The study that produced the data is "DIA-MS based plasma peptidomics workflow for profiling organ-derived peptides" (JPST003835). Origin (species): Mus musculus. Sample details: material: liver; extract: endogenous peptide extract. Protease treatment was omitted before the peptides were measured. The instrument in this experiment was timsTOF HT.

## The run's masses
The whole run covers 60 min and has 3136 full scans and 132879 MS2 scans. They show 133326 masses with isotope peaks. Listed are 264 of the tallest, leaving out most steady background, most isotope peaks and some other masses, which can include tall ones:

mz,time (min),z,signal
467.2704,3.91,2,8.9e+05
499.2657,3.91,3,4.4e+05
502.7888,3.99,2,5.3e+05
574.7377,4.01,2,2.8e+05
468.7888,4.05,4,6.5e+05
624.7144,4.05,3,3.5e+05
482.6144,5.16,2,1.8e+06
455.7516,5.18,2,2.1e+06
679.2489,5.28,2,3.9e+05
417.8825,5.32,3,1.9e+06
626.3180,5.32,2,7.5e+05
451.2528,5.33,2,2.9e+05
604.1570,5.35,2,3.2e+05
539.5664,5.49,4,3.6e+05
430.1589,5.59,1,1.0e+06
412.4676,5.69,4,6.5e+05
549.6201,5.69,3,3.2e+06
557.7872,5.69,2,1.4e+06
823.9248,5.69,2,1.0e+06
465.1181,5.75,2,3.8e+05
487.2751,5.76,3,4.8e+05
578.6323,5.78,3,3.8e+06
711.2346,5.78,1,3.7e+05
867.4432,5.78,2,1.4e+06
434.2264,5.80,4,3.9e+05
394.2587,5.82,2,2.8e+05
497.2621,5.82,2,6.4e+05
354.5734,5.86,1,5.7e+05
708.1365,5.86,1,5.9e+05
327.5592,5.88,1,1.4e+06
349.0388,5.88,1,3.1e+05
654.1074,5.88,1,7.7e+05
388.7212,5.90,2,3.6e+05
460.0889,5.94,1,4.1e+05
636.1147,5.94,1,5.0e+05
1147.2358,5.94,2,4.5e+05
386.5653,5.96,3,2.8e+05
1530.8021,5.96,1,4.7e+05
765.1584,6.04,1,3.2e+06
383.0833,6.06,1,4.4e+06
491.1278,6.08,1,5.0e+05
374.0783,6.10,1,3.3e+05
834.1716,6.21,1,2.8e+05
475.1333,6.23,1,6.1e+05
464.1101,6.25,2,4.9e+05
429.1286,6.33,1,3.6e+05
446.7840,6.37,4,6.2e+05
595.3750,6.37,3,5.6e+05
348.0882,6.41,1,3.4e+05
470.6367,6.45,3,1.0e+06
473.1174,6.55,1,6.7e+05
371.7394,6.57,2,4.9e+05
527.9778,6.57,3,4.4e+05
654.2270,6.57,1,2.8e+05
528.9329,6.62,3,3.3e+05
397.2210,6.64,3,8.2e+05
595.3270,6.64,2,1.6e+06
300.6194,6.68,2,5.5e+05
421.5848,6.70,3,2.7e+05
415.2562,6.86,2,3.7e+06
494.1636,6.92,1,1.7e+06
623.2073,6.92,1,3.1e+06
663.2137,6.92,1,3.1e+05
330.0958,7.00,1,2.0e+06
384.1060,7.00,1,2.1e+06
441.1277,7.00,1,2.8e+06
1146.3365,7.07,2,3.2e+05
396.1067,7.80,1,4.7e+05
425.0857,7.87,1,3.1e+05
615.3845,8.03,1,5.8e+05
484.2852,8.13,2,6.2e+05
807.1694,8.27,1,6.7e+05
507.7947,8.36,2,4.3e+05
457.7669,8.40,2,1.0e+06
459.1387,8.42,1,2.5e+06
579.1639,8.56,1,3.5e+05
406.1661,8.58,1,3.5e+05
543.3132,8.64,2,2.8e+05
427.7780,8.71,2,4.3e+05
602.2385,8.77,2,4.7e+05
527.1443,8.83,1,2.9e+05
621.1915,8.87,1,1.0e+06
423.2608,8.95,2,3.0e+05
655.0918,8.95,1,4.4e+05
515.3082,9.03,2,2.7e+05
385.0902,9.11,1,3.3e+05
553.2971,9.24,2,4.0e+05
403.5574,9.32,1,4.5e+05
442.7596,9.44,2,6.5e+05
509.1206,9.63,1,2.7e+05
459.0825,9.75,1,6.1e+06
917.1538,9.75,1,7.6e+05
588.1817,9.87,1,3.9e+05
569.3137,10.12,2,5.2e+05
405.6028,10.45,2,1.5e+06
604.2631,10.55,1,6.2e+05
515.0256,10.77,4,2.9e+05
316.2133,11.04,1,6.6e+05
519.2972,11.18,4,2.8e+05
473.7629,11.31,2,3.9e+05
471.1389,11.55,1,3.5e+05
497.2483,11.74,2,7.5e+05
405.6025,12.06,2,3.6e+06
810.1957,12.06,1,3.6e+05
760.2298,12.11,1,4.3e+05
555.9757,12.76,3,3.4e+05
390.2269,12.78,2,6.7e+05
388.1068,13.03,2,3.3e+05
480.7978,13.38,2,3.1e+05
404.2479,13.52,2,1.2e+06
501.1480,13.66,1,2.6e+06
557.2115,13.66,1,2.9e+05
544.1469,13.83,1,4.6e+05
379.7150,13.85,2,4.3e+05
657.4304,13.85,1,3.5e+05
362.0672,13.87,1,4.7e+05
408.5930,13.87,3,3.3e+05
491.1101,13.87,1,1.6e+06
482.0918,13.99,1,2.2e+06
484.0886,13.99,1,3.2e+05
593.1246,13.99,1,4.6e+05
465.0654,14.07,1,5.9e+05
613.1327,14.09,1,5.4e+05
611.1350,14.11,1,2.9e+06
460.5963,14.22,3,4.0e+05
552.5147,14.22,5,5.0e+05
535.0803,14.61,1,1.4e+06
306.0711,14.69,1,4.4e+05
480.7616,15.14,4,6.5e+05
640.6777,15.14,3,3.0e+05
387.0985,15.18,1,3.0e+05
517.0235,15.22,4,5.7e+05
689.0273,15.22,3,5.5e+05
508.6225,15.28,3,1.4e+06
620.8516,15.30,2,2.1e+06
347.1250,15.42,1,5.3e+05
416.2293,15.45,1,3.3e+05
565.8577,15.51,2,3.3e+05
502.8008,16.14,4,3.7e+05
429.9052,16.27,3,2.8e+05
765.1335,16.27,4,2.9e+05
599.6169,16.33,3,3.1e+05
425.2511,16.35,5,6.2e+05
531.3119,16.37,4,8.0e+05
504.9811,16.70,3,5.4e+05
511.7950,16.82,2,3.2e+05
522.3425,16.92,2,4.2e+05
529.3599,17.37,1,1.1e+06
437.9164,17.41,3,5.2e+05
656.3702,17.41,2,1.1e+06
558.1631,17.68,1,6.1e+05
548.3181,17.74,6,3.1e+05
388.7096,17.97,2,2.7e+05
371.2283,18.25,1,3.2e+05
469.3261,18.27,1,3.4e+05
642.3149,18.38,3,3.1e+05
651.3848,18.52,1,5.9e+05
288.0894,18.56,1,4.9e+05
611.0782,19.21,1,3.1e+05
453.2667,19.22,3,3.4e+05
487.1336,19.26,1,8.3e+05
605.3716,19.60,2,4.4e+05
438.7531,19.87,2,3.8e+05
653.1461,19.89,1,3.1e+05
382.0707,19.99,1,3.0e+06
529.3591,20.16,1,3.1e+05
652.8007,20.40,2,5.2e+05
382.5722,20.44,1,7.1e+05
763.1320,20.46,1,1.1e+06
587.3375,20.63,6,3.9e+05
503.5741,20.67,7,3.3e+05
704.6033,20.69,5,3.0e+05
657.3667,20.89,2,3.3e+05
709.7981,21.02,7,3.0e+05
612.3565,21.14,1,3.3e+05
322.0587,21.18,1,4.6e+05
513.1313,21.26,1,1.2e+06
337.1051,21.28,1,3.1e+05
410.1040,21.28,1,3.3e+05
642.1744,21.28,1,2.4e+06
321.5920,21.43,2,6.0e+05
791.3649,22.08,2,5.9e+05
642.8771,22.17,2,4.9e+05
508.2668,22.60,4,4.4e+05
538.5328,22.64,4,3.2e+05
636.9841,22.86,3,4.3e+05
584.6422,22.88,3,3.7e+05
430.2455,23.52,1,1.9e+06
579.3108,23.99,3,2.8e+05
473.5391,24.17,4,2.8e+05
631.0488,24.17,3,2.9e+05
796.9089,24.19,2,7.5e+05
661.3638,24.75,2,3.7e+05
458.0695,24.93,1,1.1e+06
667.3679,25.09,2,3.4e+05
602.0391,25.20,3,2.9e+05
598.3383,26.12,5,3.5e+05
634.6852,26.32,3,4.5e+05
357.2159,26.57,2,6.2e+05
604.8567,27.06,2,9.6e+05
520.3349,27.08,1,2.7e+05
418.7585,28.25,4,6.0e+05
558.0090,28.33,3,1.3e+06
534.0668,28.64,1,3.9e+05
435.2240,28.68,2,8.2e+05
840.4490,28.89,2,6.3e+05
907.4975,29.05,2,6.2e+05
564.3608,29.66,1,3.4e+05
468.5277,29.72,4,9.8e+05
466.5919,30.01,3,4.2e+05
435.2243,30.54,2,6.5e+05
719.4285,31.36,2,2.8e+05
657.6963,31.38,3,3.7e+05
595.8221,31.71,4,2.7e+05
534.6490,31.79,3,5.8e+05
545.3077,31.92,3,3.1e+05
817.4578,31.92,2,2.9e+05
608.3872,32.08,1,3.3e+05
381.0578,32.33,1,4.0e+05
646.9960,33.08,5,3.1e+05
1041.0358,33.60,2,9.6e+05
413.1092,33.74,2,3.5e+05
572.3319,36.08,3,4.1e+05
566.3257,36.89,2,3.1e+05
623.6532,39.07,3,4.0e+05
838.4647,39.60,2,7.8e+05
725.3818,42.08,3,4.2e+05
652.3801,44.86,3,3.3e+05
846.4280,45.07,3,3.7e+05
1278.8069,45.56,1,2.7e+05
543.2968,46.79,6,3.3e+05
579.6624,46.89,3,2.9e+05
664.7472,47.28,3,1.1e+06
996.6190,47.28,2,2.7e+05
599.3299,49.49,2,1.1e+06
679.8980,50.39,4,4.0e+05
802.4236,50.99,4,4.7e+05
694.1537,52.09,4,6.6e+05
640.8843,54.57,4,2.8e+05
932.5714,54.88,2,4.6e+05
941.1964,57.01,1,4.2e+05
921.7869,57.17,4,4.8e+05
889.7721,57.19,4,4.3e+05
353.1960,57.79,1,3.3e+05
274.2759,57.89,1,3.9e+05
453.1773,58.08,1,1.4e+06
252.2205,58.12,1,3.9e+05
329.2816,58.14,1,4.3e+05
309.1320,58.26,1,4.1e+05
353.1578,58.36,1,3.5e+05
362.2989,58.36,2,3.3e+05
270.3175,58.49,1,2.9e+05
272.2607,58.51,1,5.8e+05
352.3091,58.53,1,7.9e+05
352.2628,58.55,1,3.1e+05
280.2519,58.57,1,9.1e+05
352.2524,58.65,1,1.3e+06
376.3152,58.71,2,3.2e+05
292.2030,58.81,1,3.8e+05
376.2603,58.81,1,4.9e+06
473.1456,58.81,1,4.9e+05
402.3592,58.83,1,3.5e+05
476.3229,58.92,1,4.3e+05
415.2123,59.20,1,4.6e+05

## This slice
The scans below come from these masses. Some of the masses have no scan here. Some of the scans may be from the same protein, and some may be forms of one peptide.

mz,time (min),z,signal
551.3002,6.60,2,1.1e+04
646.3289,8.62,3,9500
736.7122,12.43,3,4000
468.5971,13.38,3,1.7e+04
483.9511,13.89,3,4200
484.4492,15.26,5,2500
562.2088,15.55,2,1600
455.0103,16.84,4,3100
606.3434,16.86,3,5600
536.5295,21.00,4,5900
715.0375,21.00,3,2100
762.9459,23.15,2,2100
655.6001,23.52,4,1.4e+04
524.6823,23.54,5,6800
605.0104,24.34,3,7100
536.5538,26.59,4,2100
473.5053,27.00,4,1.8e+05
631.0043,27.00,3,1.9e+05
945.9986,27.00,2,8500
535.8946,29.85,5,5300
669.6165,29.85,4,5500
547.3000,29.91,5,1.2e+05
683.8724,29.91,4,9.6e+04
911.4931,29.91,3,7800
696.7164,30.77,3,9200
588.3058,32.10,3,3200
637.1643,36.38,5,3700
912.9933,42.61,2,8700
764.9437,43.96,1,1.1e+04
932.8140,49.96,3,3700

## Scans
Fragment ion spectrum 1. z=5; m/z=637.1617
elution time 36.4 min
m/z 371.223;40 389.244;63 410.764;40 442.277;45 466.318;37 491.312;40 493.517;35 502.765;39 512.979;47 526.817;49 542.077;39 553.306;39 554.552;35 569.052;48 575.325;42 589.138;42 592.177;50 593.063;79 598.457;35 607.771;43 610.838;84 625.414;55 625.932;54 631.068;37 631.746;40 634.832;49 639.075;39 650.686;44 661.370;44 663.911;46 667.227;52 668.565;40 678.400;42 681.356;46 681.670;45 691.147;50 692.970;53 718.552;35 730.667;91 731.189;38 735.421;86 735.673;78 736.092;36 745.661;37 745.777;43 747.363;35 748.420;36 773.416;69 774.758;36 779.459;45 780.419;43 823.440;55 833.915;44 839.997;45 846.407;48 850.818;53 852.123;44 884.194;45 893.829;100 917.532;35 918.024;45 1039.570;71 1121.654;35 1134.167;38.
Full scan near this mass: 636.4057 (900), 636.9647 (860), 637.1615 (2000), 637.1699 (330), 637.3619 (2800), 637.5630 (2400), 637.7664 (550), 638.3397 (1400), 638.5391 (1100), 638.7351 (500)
Proposed sequence: no confident match

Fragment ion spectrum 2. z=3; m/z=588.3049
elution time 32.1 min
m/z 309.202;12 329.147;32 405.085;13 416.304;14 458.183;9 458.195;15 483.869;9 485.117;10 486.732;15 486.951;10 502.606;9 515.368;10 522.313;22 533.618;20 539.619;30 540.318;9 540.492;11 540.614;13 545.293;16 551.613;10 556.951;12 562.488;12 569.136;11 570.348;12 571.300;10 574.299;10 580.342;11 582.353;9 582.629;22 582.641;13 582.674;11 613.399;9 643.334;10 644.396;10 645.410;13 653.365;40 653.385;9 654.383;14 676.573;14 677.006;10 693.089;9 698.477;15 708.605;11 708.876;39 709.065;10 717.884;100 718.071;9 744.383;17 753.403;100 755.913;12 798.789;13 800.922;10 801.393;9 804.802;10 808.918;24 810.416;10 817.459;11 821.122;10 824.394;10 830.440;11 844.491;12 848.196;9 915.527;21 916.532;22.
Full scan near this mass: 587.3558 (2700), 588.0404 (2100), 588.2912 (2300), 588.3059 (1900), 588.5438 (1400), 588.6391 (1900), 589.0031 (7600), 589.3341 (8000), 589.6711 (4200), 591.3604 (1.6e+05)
Proposed sequence: [Acetyl]-SQAEFDKAAEEVKRL
Confidence in the match: 99%
Could also be: none
Source protein: Acyl-CoA-binding protein (Dbi, P31786)
Peak annotations: 416.304 = y3 | 515.368 = y4 | 844.491 = y7 | 915.527 = y8 | 522.313 = y9(2+) | 653.365 = y11(2+) | 717.884 = y12(2+) | 753.403 = y13(2+) | 502.606 = y13(3+) | 545.293 = y14(3+) | 329.147 = b3 | 458.183 = b4 | 708.876 = y12-H2O(2+) | 808.918 = y14-NH3(2+) | 486.732 = b9-H2O(2+) | 582.629 = prec-NH3(3+) | 916.532 = y8+i

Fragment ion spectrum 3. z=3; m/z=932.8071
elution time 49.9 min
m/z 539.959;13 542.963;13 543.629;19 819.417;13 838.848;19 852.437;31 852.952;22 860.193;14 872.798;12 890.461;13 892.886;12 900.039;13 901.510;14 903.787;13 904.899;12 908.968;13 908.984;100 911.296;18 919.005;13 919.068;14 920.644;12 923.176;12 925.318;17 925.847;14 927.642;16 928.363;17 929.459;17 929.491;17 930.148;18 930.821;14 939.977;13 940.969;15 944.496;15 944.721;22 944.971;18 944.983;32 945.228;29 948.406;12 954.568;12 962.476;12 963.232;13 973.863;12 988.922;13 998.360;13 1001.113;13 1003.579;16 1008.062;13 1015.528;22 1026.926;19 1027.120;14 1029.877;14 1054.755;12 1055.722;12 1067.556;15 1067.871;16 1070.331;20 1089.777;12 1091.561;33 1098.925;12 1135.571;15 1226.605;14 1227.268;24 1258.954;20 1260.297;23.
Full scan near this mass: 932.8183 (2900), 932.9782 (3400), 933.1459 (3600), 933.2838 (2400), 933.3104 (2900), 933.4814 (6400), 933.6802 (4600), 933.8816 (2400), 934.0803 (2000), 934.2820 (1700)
Proposed sequence: unknown

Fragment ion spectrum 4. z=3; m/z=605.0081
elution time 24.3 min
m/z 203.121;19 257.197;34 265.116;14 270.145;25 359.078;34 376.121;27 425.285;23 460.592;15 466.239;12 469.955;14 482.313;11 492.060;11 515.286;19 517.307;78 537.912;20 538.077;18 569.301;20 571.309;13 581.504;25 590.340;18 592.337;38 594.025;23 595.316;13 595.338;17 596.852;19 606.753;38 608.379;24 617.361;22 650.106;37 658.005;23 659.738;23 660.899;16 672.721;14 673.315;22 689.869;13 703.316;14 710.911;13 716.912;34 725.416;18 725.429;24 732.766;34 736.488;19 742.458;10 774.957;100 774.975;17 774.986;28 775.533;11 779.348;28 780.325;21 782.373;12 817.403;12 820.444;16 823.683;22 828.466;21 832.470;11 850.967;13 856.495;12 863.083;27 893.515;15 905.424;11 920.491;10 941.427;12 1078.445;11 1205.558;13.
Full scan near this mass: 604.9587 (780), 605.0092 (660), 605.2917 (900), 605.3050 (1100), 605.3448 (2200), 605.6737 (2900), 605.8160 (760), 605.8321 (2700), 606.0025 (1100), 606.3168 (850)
Proposed sequence: TYVEKVDELKKKYGI
Confidence in the match: 99%
Could also be: none
Source protein: Acyl-CoA-binding protein (Dbi, P31786)
Peak annotations: 608.379 = y5 | 425.285 = y7(2+) | 596.852 = y10(2+) | 660.899 = y11(2+) | 725.416 = y12(2+) | 774.957 = y13(2+) | 856.495 = y14(2+) | 265.116 = b2 | 716.912 = y12-NH3(2+) | 817.403 = b7-H2O | 832.470 = b14-H2O(2+)

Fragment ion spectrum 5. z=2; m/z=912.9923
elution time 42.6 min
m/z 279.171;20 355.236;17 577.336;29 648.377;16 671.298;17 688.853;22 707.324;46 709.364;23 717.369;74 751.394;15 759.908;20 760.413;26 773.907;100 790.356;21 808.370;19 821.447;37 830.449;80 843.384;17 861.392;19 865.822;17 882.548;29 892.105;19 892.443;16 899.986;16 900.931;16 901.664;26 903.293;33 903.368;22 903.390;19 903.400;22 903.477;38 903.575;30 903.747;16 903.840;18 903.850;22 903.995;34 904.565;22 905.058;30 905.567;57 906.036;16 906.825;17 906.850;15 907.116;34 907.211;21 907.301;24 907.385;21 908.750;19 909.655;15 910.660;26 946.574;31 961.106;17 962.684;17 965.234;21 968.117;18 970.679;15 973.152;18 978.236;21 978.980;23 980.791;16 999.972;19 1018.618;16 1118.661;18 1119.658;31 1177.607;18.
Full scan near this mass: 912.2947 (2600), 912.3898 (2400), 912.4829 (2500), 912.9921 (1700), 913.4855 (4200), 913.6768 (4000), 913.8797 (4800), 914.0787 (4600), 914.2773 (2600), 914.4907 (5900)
Proposed sequence: STSSSSGLTAGKIAGAGLLF
Confidence in the match: 90%
Could also be: none
Source protein: MICOS complex subunit Mic60 (Immt, Q8CAQ8)
Peak annotations: 279.171 = y2 | 577.336 = y6 | 648.377 = y7 | 946.574 = y10 | 1118.661 = y12 | 707.324 = b8 | 808.370 = b9 | 1177.607 = b13 | 688.853 = b16(2+) | 717.369 = b17(2+) | 773.907 = b18(2+) | 830.449 = b19(2+) | 790.356 = b9-H2O | 861.392 = b10-H2O | 821.447 = b19-H2O(2+) | 903.995 = prec-H2O(2+) | 355.236 = internal-AGLL

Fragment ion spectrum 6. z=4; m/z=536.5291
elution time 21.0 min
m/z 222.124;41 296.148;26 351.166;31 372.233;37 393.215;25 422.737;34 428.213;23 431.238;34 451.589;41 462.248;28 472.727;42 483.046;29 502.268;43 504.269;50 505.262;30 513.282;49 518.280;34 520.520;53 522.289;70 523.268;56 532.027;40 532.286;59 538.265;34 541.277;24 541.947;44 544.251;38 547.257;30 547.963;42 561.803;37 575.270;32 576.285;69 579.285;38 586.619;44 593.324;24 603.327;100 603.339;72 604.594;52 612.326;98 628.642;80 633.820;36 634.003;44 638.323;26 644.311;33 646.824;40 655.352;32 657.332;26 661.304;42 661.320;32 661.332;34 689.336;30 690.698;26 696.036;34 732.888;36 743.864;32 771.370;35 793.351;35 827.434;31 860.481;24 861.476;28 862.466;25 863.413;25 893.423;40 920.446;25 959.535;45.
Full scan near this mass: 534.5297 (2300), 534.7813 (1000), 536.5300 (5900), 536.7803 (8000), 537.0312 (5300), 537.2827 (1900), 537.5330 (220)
Proposed sequence: GTSKESAMKTYVEKVDELK
Confidence in the match: 99%
Could also be: none
Source protein: Acyl-CoA-binding protein (Dbi, P31786)
Peak annotations: 504.269 = y4 | 603.339 = y5 | 860.481 = y7 | 959.535 = y8 | 561.803 = y9(2+) | 612.326 = y10(2+) | 696.036 = y18(3+) | 661.320 = b7 | 920.446 = b9 | 628.642 = b17(3+) | 603.327 = y10-H2O(2+) | 732.888 = y12-H2O(2+) | 532.027 = prec-H2O(4+) | 393.215 = internal-KTY

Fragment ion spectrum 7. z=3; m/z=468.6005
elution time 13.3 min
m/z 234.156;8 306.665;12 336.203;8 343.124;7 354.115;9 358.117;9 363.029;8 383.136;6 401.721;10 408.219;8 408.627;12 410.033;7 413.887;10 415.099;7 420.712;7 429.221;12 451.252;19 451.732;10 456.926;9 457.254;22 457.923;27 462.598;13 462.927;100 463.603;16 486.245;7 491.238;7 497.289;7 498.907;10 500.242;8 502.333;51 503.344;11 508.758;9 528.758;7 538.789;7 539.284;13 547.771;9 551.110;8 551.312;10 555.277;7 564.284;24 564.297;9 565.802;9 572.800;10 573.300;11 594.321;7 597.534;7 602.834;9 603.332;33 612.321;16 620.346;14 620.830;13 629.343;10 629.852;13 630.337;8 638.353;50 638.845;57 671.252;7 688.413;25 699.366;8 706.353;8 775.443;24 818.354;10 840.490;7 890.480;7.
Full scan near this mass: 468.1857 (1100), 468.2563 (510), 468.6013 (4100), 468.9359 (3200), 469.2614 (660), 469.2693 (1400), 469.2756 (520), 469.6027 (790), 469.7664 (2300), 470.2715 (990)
Proposed sequence: KAKWDSWNKLK
Confidence in the match: 99%
Could also be: none
Source protein: Acyl-CoA-binding protein (Dbi, P31786)
Peak annotations: 502.333 = y4 | 688.413 = y5 | 775.443 = y6 | 890.480 = y7 | 538.789 = y8(2+) | 602.834 = y9(2+) | 638.353 = y10(2+) | 629.343 = b5 | 451.732 = b7(2+) | 508.758 = b8(2+) | 572.800 = b9(2+) | 336.203 = y5-NH3(2+) | 594.321 = y9-NH3(2+) | 497.289 = b4-NH3 | 612.321 = b5-NH3 | 306.665 = b5-NH3(2+) | 500.242 = b8-NH3(2+) | 564.284 = b9-NH3(2+) | 620.346 = b10-H2O(2+) | 620.830 = b10-NH3(2+) | 462.598 = prec-H2O(3+) | 462.927 = prec-NH3(3+) | 573.300 = b9(2+)+i

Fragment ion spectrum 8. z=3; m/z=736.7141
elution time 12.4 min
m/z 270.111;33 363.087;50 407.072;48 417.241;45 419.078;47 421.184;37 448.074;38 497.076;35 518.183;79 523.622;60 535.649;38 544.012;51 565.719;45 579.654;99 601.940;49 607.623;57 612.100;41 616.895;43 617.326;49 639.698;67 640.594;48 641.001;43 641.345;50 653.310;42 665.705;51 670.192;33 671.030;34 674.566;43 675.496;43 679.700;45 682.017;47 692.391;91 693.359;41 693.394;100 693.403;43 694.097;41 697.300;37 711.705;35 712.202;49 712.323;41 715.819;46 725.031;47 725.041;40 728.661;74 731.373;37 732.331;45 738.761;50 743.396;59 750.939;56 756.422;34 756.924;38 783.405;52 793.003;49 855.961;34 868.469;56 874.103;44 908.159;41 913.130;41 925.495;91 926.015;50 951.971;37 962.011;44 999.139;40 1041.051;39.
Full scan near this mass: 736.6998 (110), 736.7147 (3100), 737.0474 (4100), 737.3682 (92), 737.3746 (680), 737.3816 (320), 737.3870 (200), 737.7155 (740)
Proposed sequence: [Acetyl]-SASAGGSHQPSQSRAIPTRTVA
Confidence in the match: 60%
Could also be: something else [40%]
Source protein: Eukaryotic translation initiation factor 4E-binding protein 2 (Eif4ebp2, P70445), if the peptide is right
Peak annotations: 692.391 = y13(2+) | 756.422 = y14(2+) | 868.469 = y16(2+) | 925.495 = y18(2+) | 697.300 = b8 | 270.111 = b3-H2O | 756.924 = y14(2+)+i

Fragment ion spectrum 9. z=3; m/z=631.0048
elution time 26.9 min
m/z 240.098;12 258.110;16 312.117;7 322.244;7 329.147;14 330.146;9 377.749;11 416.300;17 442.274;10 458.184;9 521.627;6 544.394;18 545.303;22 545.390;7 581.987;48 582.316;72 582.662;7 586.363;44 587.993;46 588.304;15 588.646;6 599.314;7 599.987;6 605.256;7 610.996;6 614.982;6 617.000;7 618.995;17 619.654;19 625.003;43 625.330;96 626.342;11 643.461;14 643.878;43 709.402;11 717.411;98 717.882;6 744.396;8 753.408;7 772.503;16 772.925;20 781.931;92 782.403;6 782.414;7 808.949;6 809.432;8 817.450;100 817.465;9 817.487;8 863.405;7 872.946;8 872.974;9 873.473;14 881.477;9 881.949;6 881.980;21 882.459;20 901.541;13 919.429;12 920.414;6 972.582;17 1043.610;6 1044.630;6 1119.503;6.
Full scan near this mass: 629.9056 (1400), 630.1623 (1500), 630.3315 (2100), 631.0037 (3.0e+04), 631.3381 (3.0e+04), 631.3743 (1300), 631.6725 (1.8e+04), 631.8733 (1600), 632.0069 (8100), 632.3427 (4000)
Compared with scan 2, this peptide measures about 128.10 Da heavier. The peaks in common include that scan's b3 and b4. Shifted by that mass, divided by the ion's charge: scan 2's y3 to 544.394 (y4 here), y4 to 643.461 (y5 here), y7 to 972.582 (y8 here), y8 to 1043.610 (y9 here), y9(2+) to 586.363 (y10(2+) here).
Proposed sequence: [Acetyl]-SQAEFDKAAEEVKRLK
Confidence in the match: 99%
Could also be: none
Source protein: Acyl-CoA-binding protein (Dbi, P31786)
Peak annotations: 416.300 = y3 | 544.394 = y4 | 643.461 = y5 | 772.503 = y6 | 901.541 = y7 | 972.582 = y8 | 1043.610 = y9 | 586.363 = y10(2+) | 643.878 = y11(2+) | 717.411 = y12(2+) | 781.931 = y13(2+) | 521.627 = y13(3+) | 817.450 = y14(2+) | 545.303 = y14(3+) | 881.477 = y15(2+) | 587.993 = y15(3+) | 258.110 = b2 | 329.147 = b3 | 458.184 = b4 | 605.256 = b5 | 919.429 = b8 | 1119.503 = b10 | 872.946 = b15(2+) | 377.749 = y6-H2O(2+) | 442.274 = y7-H2O(2+) | 772.925 = y13-H2O(2+) | 808.949 = y14-NH3(2+) | 872.974 = y15-NH3(2+) | 240.098 = b2-H2O | 312.117 = b3-NH3 | 625.003 = prec-H2O(3+) | 625.330 = prec-NH3(3+) | 873.473 = y15-NH3(2+)+i

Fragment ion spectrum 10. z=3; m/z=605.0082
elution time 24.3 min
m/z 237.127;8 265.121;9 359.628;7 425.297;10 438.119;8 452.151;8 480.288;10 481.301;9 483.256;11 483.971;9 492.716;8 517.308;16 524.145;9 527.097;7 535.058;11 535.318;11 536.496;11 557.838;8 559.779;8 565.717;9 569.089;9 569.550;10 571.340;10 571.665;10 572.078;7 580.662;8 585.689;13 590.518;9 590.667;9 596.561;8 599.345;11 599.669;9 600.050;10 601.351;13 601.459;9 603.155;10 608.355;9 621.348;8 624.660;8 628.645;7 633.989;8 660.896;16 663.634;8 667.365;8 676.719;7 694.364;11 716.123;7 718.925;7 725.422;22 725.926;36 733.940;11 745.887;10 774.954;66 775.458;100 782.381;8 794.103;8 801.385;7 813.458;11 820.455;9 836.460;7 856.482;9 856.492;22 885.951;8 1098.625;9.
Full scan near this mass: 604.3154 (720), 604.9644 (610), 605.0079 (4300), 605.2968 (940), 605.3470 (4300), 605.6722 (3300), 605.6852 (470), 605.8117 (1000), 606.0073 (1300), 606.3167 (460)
The same precursor as scan 4 and at about the same time. Shared peaks include that scan's b2, y11(2+), y12(2+), y13(2+) and y14(2+).
Proposed sequence: TYVEKVDELKKKYGI
Confidence in the match: 90%
Could also be: none
Source protein: Acyl-CoA-binding protein (Dbi, P31786)
Peak annotations: 480.288 = y4 | 660.896 = y11(2+) | 725.422 = y12(2+) | 774.954 = y13(2+) | 856.482 = y14(2+) | 265.121 = b2 | 667.365 = b11(2+) | 237.127 = a2 | 725.926 = y12(2+)+i | 775.458 = y13(2+)+i

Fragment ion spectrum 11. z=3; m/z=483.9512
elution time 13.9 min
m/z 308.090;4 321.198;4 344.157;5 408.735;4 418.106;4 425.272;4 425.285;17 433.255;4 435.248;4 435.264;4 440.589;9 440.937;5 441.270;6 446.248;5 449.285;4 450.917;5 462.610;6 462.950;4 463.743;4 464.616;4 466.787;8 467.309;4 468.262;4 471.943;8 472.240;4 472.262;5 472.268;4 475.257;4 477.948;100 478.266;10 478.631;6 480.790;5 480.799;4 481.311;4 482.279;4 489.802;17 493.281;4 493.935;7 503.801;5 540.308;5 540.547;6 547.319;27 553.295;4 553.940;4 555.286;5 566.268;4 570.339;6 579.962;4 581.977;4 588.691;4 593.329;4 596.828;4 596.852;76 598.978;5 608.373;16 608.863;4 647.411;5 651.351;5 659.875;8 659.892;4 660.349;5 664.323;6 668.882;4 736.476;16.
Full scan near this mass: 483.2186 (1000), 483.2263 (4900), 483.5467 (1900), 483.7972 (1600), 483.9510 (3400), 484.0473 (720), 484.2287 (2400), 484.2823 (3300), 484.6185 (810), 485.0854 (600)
Relative to scan 4, the neutral mass is about 363.17 Da lighter. The peaks in common include scan 4's y5, y7(2+) and y10(2+).
Proposed sequence: EKVDELKKKYGI
Confidence in the match: 99%
Could also be: none
Source protein: Acyl-CoA-binding protein (Dbi, P31786)
Peak annotations: 608.373 = y5 | 736.476 = y6 | 425.285 = y7(2+) | 489.802 = y8(2+) | 547.319 = y9(2+) | 596.852 = y10(2+) | 440.937 = y11(3+) | 472.240 = b4 | 659.875 = b11(2+) | 480.799 = y8-H2O(2+) | 651.351 = b11-NH3(2+) | 477.948 = prec-H2O(3+) | 478.266 = prec-NH3(3+) | 441.270 = y11(3+)+i

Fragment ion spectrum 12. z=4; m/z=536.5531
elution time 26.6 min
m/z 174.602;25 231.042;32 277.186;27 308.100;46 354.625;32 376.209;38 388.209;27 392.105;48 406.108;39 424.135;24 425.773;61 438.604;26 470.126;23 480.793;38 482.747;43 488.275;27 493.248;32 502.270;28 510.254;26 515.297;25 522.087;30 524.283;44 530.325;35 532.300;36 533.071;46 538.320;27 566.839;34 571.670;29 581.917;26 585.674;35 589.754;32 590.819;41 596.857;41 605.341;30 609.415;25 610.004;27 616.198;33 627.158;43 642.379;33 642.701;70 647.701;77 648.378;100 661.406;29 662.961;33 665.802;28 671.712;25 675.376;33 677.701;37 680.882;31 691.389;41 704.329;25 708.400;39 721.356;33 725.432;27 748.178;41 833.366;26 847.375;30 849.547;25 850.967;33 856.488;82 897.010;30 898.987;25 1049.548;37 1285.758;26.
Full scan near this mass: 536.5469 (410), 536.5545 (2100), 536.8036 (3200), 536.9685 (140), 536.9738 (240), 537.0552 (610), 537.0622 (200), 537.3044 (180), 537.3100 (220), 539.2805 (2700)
Compared with scan 4, the neutral mass is about 330.18 Da heavier. The peaks in common include that scan's y10(2+), y12(2+) and y14(2+).
Proposed sequence: AMKTYVEKVDELKKKYGI
Confidence in the match: 90%
Could also be: none
Source protein: Acyl-CoA-binding protein (Dbi, P31786)
Peak annotations: 849.547 = y7 | 596.857 = y10(2+) | 725.432 = y12(2+) | 856.488 = y14(2+) | 647.701 = y16(3+) | 691.389 = y17(3+) | 480.793 = y8-H2O(2+) | 538.320 = y9-H2O(2+) | 532.300 = prec-NH3(4+)

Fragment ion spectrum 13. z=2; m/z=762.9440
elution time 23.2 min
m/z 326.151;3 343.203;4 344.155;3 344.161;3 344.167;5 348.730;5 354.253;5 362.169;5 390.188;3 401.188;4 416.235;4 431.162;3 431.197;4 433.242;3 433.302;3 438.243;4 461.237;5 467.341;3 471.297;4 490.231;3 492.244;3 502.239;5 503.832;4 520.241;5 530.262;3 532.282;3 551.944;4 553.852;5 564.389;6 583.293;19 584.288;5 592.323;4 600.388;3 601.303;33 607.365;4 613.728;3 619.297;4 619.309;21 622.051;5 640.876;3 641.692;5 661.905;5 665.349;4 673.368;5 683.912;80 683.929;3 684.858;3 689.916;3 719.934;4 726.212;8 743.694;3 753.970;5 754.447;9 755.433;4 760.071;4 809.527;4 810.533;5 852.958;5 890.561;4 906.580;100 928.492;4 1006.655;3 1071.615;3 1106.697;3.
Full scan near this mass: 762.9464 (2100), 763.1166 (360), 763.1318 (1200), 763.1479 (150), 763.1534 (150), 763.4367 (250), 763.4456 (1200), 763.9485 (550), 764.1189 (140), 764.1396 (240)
Proposed sequence: SAPYTVPLPKKPVQ
Confidence in the match: 99%
Could also be: none
Source protein: MICOS complex subunit Mic60 (Immt, Q8CAQ8)
Peak annotations: 343.203 = y3 | 471.297 = y4 | 809.527 = y7 | 906.580 = y8 | 1106.697 = y10 | 553.852 = y10(2+) | 683.912 = y12(2+) | 520.241 = b5 | 619.309 = b6 | 689.916 = b13(2+) | 401.188 = b4-H2O | 601.303 = b6-H2O | 492.244 = a5 | 344.161 = internal-PYT-H2O | 354.253 = internal-PKK | 362.169 = internal-PYT | 461.237 = internal-PYTV | 564.389 = internal-PLPKK

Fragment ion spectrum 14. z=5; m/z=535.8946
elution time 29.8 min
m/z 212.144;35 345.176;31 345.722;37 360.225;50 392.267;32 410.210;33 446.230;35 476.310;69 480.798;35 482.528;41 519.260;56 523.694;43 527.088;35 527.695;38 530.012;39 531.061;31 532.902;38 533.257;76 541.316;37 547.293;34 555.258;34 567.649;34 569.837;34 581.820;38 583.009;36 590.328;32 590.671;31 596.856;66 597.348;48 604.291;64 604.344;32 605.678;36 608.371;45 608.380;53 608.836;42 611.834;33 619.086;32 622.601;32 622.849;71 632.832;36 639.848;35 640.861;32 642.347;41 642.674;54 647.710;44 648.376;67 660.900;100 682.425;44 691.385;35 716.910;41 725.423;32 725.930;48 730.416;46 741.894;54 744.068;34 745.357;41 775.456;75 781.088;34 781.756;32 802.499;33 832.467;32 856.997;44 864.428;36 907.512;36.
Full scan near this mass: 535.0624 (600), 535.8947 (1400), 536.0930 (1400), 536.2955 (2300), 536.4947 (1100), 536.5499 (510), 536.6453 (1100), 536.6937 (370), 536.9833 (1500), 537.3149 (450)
Against scan 12, this peptide measures about 532.25 Da heavier. The peaks in common include that scan's y10(2+), y12(2+), y16(3+) and y17(3+).
Proposed sequence: TSKESAMKTYVEKVDELKKKYGI
Confidence in the match: 90%
Could also be: none
Source protein: Acyl-CoA-binding protein (Dbi, P31786)
Peak annotations: 608.380 = y5 | 596.856 = y10(2+) | 660.900 = y11(2+) | 725.423 = y12(2+) | 647.710 = y16(3+) | 691.385 = y17(3+) | 744.068 = y19(3+) | 446.230 = b4 | 533.257 = b5 | 604.291 = b6 | 360.225 = y6-NH3(2+) | 480.798 = y8-H2O(2+) | 716.910 = y12-NH3(2+) | 555.258 = b10-H2O(2+) | 345.176 = internal-SKE | 725.930 = y12(2+)+i

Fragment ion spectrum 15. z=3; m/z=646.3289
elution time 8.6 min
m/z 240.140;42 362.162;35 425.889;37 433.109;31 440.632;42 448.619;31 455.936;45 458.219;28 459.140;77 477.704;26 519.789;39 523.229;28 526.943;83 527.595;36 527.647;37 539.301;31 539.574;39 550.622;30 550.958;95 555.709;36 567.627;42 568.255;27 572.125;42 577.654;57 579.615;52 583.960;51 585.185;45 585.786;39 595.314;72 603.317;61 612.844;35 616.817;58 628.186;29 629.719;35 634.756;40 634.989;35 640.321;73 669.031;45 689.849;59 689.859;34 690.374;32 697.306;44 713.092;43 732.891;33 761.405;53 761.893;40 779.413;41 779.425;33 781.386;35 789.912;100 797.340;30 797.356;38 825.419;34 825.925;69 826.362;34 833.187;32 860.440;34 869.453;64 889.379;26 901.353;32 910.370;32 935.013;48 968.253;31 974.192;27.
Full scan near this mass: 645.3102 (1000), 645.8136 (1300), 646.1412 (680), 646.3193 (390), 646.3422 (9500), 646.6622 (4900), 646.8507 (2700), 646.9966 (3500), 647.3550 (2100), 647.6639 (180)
Proposed sequence: [Acetyl]-SASAGGSHQPSQSRAIPTR
Confidence in the match: 60%
Could also be: something else [40%]
Source protein: Eukaryotic translation initiation factor 4E-binding protein 2 (Eif4ebp2, P70445), if the peptide is right
Peak annotations: 732.891 = y13(2+) | 761.405 = y14(2+) | 789.912 = y15(2+) | 825.419 = y16(2+) | 550.622 = y16(3+) | 781.386 = y15-NH3(2+) | 860.440 = y17-NH3(2+) | 640.321 = prec-H2O(3+)

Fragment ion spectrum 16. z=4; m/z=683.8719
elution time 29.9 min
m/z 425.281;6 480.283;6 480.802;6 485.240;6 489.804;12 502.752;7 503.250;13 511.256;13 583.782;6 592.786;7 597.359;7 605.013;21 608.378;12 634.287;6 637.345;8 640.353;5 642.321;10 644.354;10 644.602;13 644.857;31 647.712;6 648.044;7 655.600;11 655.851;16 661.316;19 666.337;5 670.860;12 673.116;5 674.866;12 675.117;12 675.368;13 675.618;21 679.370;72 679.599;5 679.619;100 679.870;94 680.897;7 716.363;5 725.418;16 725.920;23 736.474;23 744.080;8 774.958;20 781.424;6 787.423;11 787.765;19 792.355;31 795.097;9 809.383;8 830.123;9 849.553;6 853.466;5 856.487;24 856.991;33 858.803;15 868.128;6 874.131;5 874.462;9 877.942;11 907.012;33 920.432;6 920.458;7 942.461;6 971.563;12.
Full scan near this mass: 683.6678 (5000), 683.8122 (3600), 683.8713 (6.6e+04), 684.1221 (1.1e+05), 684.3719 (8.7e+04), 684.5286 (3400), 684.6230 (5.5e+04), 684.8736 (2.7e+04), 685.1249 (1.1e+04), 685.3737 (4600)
Relative to scan 14, this peptide measures about 57.02 Da heavier. Shared peaks include scan 14's y5, y12(2+), y16(3+) and y19(3+). Shifted by that mass: that scan's b4 to 503.250 (b5 here), b6 to 661.316 (b7 here).
Proposed sequence: GTSKESAMKTYVEKVDELKKKYGI
Confidence in the match: 99%
Could also be: none
Source protein: Acyl-CoA-binding protein (Dbi, P31786)
Peak annotations: 480.283 = y4 | 608.378 = y5 | 736.474 = y6 | 849.553 = y7 | 425.281 = y7(2+) | 489.804 = y8(2+) | 725.418 = y12(2+) | 774.958 = y13(2+) | 856.487 = y14(2+) | 907.012 = y15(2+) | 605.013 = y15(3+) | 647.712 = y16(3+) | 744.080 = y19(3+) | 858.803 = y22(3+) | 644.354 = y22(4+) | 503.250 = b5 | 661.316 = b7 | 792.355 = b8 | 920.458 = b9 | 511.256 = b10(2+) | 592.786 = b11(2+) | 642.321 = b12(2+) | 877.942 = b16(2+) | 942.461 = b17(2+) | 666.337 = b18(3+) | 480.802 = y8-H2O(2+) | 485.240 = b5-H2O | 583.782 = b11-H2O(2+) | 679.370 = prec-H2O(4+) | 679.619 = prec-NH3(4+) | 644.602 = y22(4+)+i | 644.857 = y22(4+)+2i | 648.044 = y16(3+)+i | 679.870 = prec-NH3(4+)+i | 725.920 = y12(2+)+i | 856.991 = y14(2+)+i

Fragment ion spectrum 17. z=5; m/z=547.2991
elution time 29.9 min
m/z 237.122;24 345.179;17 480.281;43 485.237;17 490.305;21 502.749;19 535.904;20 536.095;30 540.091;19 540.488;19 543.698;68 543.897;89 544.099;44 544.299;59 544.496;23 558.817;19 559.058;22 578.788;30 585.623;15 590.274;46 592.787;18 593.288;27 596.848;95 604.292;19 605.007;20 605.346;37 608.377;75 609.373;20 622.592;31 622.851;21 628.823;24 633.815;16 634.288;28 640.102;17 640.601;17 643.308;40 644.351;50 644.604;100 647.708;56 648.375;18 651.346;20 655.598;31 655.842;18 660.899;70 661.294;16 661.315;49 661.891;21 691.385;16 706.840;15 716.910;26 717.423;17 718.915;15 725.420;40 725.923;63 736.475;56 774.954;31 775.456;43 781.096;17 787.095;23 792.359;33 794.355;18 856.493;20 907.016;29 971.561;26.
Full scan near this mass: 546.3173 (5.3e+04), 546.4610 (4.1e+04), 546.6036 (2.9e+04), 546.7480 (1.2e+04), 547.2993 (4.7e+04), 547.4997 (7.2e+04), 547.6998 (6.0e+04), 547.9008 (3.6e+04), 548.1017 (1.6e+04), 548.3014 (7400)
The same neutral mass as scan 16, at another charge and at about the same time. Recurring here: scan 16's y5, y6, y12(2+), y13(2+), y14(2+), y15(2+), y15(3+) and y16(3+).
Proposed sequence: GTSKESAMKTYVEKVDELKKKYGI
Confidence in the match: 99%
Could also be: none
Source protein: Acyl-CoA-binding protein (Dbi, P31786)
Peak annotations: 480.281 = y4 | 608.377 = y5 | 736.475 = y6 | 596.848 = y10(2+) | 660.899 = y11(2+) | 725.420 = y12(2+) | 774.954 = y13(2+) | 856.493 = y14(2+) | 907.016 = y15(2+) | 605.007 = y15(3+) | 647.708 = y16(3+) | 691.385 = y17(3+) | 787.095 = y20(3+) | 590.274 = b6 | 661.315 = b7 | 792.359 = b8 | 592.787 = b11(2+) | 706.840 = b13(2+) | 585.623 = b16(3+) | 716.910 = y12-NH3(2+) | 485.237 = b5-H2O | 643.308 = b7-H2O | 502.749 = b10-NH3(2+) | 633.815 = b12-NH3(2+) | 543.698 = prec-H2O(5+) | 543.897 = prec-NH3(5+) | 345.179 = internal-SKE | 544.099 = prec-NH3(5+)+i | 544.299 = prec-NH3(5+)+2i | 544.496 = prec-NH3(5+)+3i | 605.346 = y15(3+)+i | 725.923 = y12(2+)+i | 775.456 = y13(2+)+i

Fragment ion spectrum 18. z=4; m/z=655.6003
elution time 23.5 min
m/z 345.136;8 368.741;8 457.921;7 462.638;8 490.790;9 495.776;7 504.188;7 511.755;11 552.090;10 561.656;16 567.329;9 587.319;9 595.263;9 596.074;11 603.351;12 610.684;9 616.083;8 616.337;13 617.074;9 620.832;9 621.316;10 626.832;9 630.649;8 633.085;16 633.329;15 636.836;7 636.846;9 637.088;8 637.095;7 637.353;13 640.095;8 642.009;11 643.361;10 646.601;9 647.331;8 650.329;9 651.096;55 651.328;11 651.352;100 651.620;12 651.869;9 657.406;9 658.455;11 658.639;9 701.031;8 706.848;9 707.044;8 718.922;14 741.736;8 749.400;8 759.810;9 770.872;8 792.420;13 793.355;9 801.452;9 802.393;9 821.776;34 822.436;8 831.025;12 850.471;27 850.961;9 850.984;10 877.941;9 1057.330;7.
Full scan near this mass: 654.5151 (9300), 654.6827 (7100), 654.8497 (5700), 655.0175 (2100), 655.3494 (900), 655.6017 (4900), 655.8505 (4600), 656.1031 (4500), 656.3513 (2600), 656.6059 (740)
Compared with scan 16, the neutral mass is about 113.09 Da lighter. Shared peaks include that scan's b16(2+). Shifted by that mass, divided by the ion's charge: scan 16's y7(2+) to 368.741 (y6(2+) here), y15(2+) to 850.471 (y14(2+) here), y22(4+) to 616.083 (y21(4+) here).
Proposed sequence: GTSKESAMKTYVEKVDELKKKYG
Confidence in the match: 90%
Could also be: none
Source protein: Acyl-CoA-binding protein (Dbi, P31786)
Peak annotations: 368.741 = y6(2+) | 850.471 = y14(2+) | 749.400 = y19(3+) | 616.083 = y21(4+) | 706.848 = b13(2+) | 877.941 = b16(2+) | 651.096 = prec-H2O(4+) | 616.337 = y21(4+)+i | 651.352 = prec-H2O(4+)+i

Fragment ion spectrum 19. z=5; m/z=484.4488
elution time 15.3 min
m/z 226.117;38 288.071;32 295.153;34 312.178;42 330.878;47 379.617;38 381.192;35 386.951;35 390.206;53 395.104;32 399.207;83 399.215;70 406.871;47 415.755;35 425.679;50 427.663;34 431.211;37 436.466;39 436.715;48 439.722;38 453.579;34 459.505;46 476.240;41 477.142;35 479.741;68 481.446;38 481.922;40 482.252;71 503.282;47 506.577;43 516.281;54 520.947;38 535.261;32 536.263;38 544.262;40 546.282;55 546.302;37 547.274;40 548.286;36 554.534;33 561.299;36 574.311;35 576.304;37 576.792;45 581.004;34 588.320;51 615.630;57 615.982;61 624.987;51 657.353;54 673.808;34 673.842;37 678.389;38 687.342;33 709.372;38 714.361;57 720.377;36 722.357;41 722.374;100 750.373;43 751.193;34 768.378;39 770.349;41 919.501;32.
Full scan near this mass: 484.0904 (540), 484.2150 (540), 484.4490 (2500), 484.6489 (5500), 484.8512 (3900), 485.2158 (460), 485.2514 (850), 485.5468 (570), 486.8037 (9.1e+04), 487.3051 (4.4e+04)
Proposed sequence: GPSRMKPFKYNHPQGFFSHR
Confidence in the match: 90%
Could also be: none
Source protein: THO complex subunit 5 homolog (Thoc5, Q8BKT7)
Peak annotations: 312.178 = y2 | 399.207 = y3 | 546.282 = y4 | 750.373 = y6 | 439.722 = y7(2+) | 506.577 = y12(3+) | 657.353 = b6 | 722.374 = b12(2+) | 481.922 = b12(3+) | 624.987 = b16(3+) | 295.153 = y2-NH3 | 431.211 = y7-NH3(2+) | 479.741 = y8-NH3(2+) | 381.192 = b4-NH3 | 588.320 = b10-NH3(2+) | 503.282 = internal-SRMK

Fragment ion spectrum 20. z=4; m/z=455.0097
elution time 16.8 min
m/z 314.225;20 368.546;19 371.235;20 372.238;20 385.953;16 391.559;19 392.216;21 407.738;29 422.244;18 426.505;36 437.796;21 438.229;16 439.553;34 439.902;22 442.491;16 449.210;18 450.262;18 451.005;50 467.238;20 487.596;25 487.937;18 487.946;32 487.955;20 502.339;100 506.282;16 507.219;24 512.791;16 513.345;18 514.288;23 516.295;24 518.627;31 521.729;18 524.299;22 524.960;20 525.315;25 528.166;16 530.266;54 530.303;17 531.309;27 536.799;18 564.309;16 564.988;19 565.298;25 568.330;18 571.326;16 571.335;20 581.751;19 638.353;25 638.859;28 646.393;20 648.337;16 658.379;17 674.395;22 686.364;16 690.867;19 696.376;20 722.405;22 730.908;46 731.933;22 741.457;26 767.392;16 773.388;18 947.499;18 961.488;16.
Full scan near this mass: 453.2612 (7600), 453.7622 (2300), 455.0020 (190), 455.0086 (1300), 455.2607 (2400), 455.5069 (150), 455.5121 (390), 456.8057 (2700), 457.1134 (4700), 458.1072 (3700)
Proposed sequence: DLKGKAKWDSWNKLK
Confidence in the match: 90%
Could also be: none
Source protein: Acyl-CoA-binding protein (Dbi, P31786)
Peak annotations: 502.339 = y4 | 638.353 = y10(2+) | 730.908 = y12(2+) | 487.596 = y12(3+) | 530.303 = y13(3+) | 741.457 = b7 | 371.235 = b7(2+) | 565.298 = b10(2+) | 530.266 = y8-NH3(2+) | 722.405 = y12-NH3(2+) | 512.791 = b9-H2O(2+) | 638.859 = y10(2+)+i

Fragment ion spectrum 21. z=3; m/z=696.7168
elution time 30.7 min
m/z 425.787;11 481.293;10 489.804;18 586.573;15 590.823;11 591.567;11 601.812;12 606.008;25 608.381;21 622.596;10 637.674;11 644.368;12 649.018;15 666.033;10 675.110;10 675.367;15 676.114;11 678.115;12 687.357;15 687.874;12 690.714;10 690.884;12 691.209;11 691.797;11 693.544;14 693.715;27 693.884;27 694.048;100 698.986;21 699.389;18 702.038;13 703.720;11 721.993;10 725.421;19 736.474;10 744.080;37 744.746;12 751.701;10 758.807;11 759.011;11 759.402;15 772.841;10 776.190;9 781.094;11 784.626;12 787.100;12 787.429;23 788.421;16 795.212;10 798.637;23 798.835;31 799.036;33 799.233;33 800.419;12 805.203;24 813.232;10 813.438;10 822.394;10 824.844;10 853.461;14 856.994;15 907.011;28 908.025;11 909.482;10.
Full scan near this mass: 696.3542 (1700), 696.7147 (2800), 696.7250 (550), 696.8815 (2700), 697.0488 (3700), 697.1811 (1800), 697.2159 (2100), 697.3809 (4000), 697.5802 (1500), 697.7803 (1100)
Compared with scan 11, this peptide measures about 638.30 Da heavier. The peaks in common include scan 11's y5, y6 and y8(2+).
Proposed sequence: M[Oxidation]KTYVEKVDELKKKYGI
Confidence in the match: 90%
Could also be: none
Source protein: Acyl-CoA-binding protein (Dbi, P31786)
Peak annotations: 608.381 = y5 | 736.474 = y6 | 489.804 = y8(2+) | 725.421 = y12(2+) | 907.011 = y15(2+) | 481.293 = y8-NH3(2+) | 690.714 = prec-H2O(3+)

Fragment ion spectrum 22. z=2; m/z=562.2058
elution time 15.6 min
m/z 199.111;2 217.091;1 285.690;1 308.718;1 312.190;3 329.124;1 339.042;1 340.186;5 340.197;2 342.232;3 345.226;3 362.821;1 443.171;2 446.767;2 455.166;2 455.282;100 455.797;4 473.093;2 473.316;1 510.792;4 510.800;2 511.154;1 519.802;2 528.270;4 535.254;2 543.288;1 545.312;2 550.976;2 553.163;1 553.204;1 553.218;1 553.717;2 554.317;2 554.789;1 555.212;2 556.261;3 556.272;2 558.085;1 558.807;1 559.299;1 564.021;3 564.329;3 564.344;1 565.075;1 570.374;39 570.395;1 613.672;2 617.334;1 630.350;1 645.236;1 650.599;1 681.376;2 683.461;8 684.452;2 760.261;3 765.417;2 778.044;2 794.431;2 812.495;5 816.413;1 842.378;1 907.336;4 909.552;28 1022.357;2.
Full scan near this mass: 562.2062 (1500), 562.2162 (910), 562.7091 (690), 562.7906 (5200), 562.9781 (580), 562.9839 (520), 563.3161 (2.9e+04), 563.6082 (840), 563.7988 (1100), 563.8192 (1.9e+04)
Proposed sequence: no peptide assigned

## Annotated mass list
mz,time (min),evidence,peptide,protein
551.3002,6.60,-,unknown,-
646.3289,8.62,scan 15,[Acetyl]-SASAGGSHQPSQSRAIPTR (uncertain),"Eif4ebp2, if the peptide is right"
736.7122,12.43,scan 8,[Acetyl]-SASAGGSHQPSQSRAIPTRTVA (uncertain),"Eif4ebp2, if the peptide is right"
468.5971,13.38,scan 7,KAKWDSWNKLK,Dbi
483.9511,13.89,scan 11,EKVDELKKKYGI,Dbi
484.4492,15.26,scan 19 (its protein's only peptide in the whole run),GPSRMKPFKYNHPQGFFSHR,Thoc5 (rests on one peptide)
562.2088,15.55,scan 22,unknown,-
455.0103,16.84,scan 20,DLKGKAKWDSWNKLK,Dbi
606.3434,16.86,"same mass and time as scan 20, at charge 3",DLKGKAKWDSWNKLK,Dbi
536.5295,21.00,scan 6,GTSKESAMKTYVEKVDELK,Dbi
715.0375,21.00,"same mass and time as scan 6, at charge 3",GTSKESAMKTYVEKVDELK,Dbi
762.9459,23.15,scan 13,SAPYTVPLPKKPVQ,Immt
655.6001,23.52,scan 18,GTSKESAMKTYVEKVDELKKKYG,Dbi
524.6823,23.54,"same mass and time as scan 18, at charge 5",GTSKESAMKTYVEKVDELKKKYG,Dbi
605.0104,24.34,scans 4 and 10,TYVEKVDELKKKYGI,Dbi
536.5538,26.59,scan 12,AMKTYVEKVDELKKKYGI,Dbi
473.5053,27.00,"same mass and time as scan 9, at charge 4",[Acetyl]-SQAEFDKAAEEVKRLK,Dbi
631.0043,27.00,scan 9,[Acetyl]-SQAEFDKAAEEVKRLK,Dbi
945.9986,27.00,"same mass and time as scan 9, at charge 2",[Acetyl]-SQAEFDKAAEEVKRLK,Dbi
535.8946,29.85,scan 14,TSKESAMKTYVEKVDELKKKYGI,Dbi
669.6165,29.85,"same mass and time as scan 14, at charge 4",TSKESAMKTYVEKVDELKKKYGI,Dbi
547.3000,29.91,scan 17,GTSKESAMKTYVEKVDELKKKYGI,Dbi
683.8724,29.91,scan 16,GTSKESAMKTYVEKVDELKKKYGI,Dbi
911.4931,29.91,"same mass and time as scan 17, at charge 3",GTSKESAMKTYVEKVDELKKKYGI,Dbi
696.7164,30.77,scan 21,M[Oxidation]KTYVEKVDELKKKYGI,Dbi
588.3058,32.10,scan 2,[Acetyl]-SQAEFDKAAEEVKRL,Dbi
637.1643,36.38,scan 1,unknown,-
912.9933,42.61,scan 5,STSSSSGLTAGKIAGAGLLF,Immt
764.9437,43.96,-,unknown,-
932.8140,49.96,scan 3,unknown,-

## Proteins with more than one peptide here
- Scans 2, 4, 6, 7, 9, 10, 11, 12, 14, 16, 17, 18, 20 and 21: 12 peptides of Acyl-CoA-binding protein (Dbi, P31786). These scans cover residues 2-17 and 49-87 of its 87 residues.
- Scans 5 and 13: 2 peptides of MICOS complex subunit Mic60 (Immt, Q8CAQ8). These scans cover residues 34-53 and 92-105 of its 757 residues.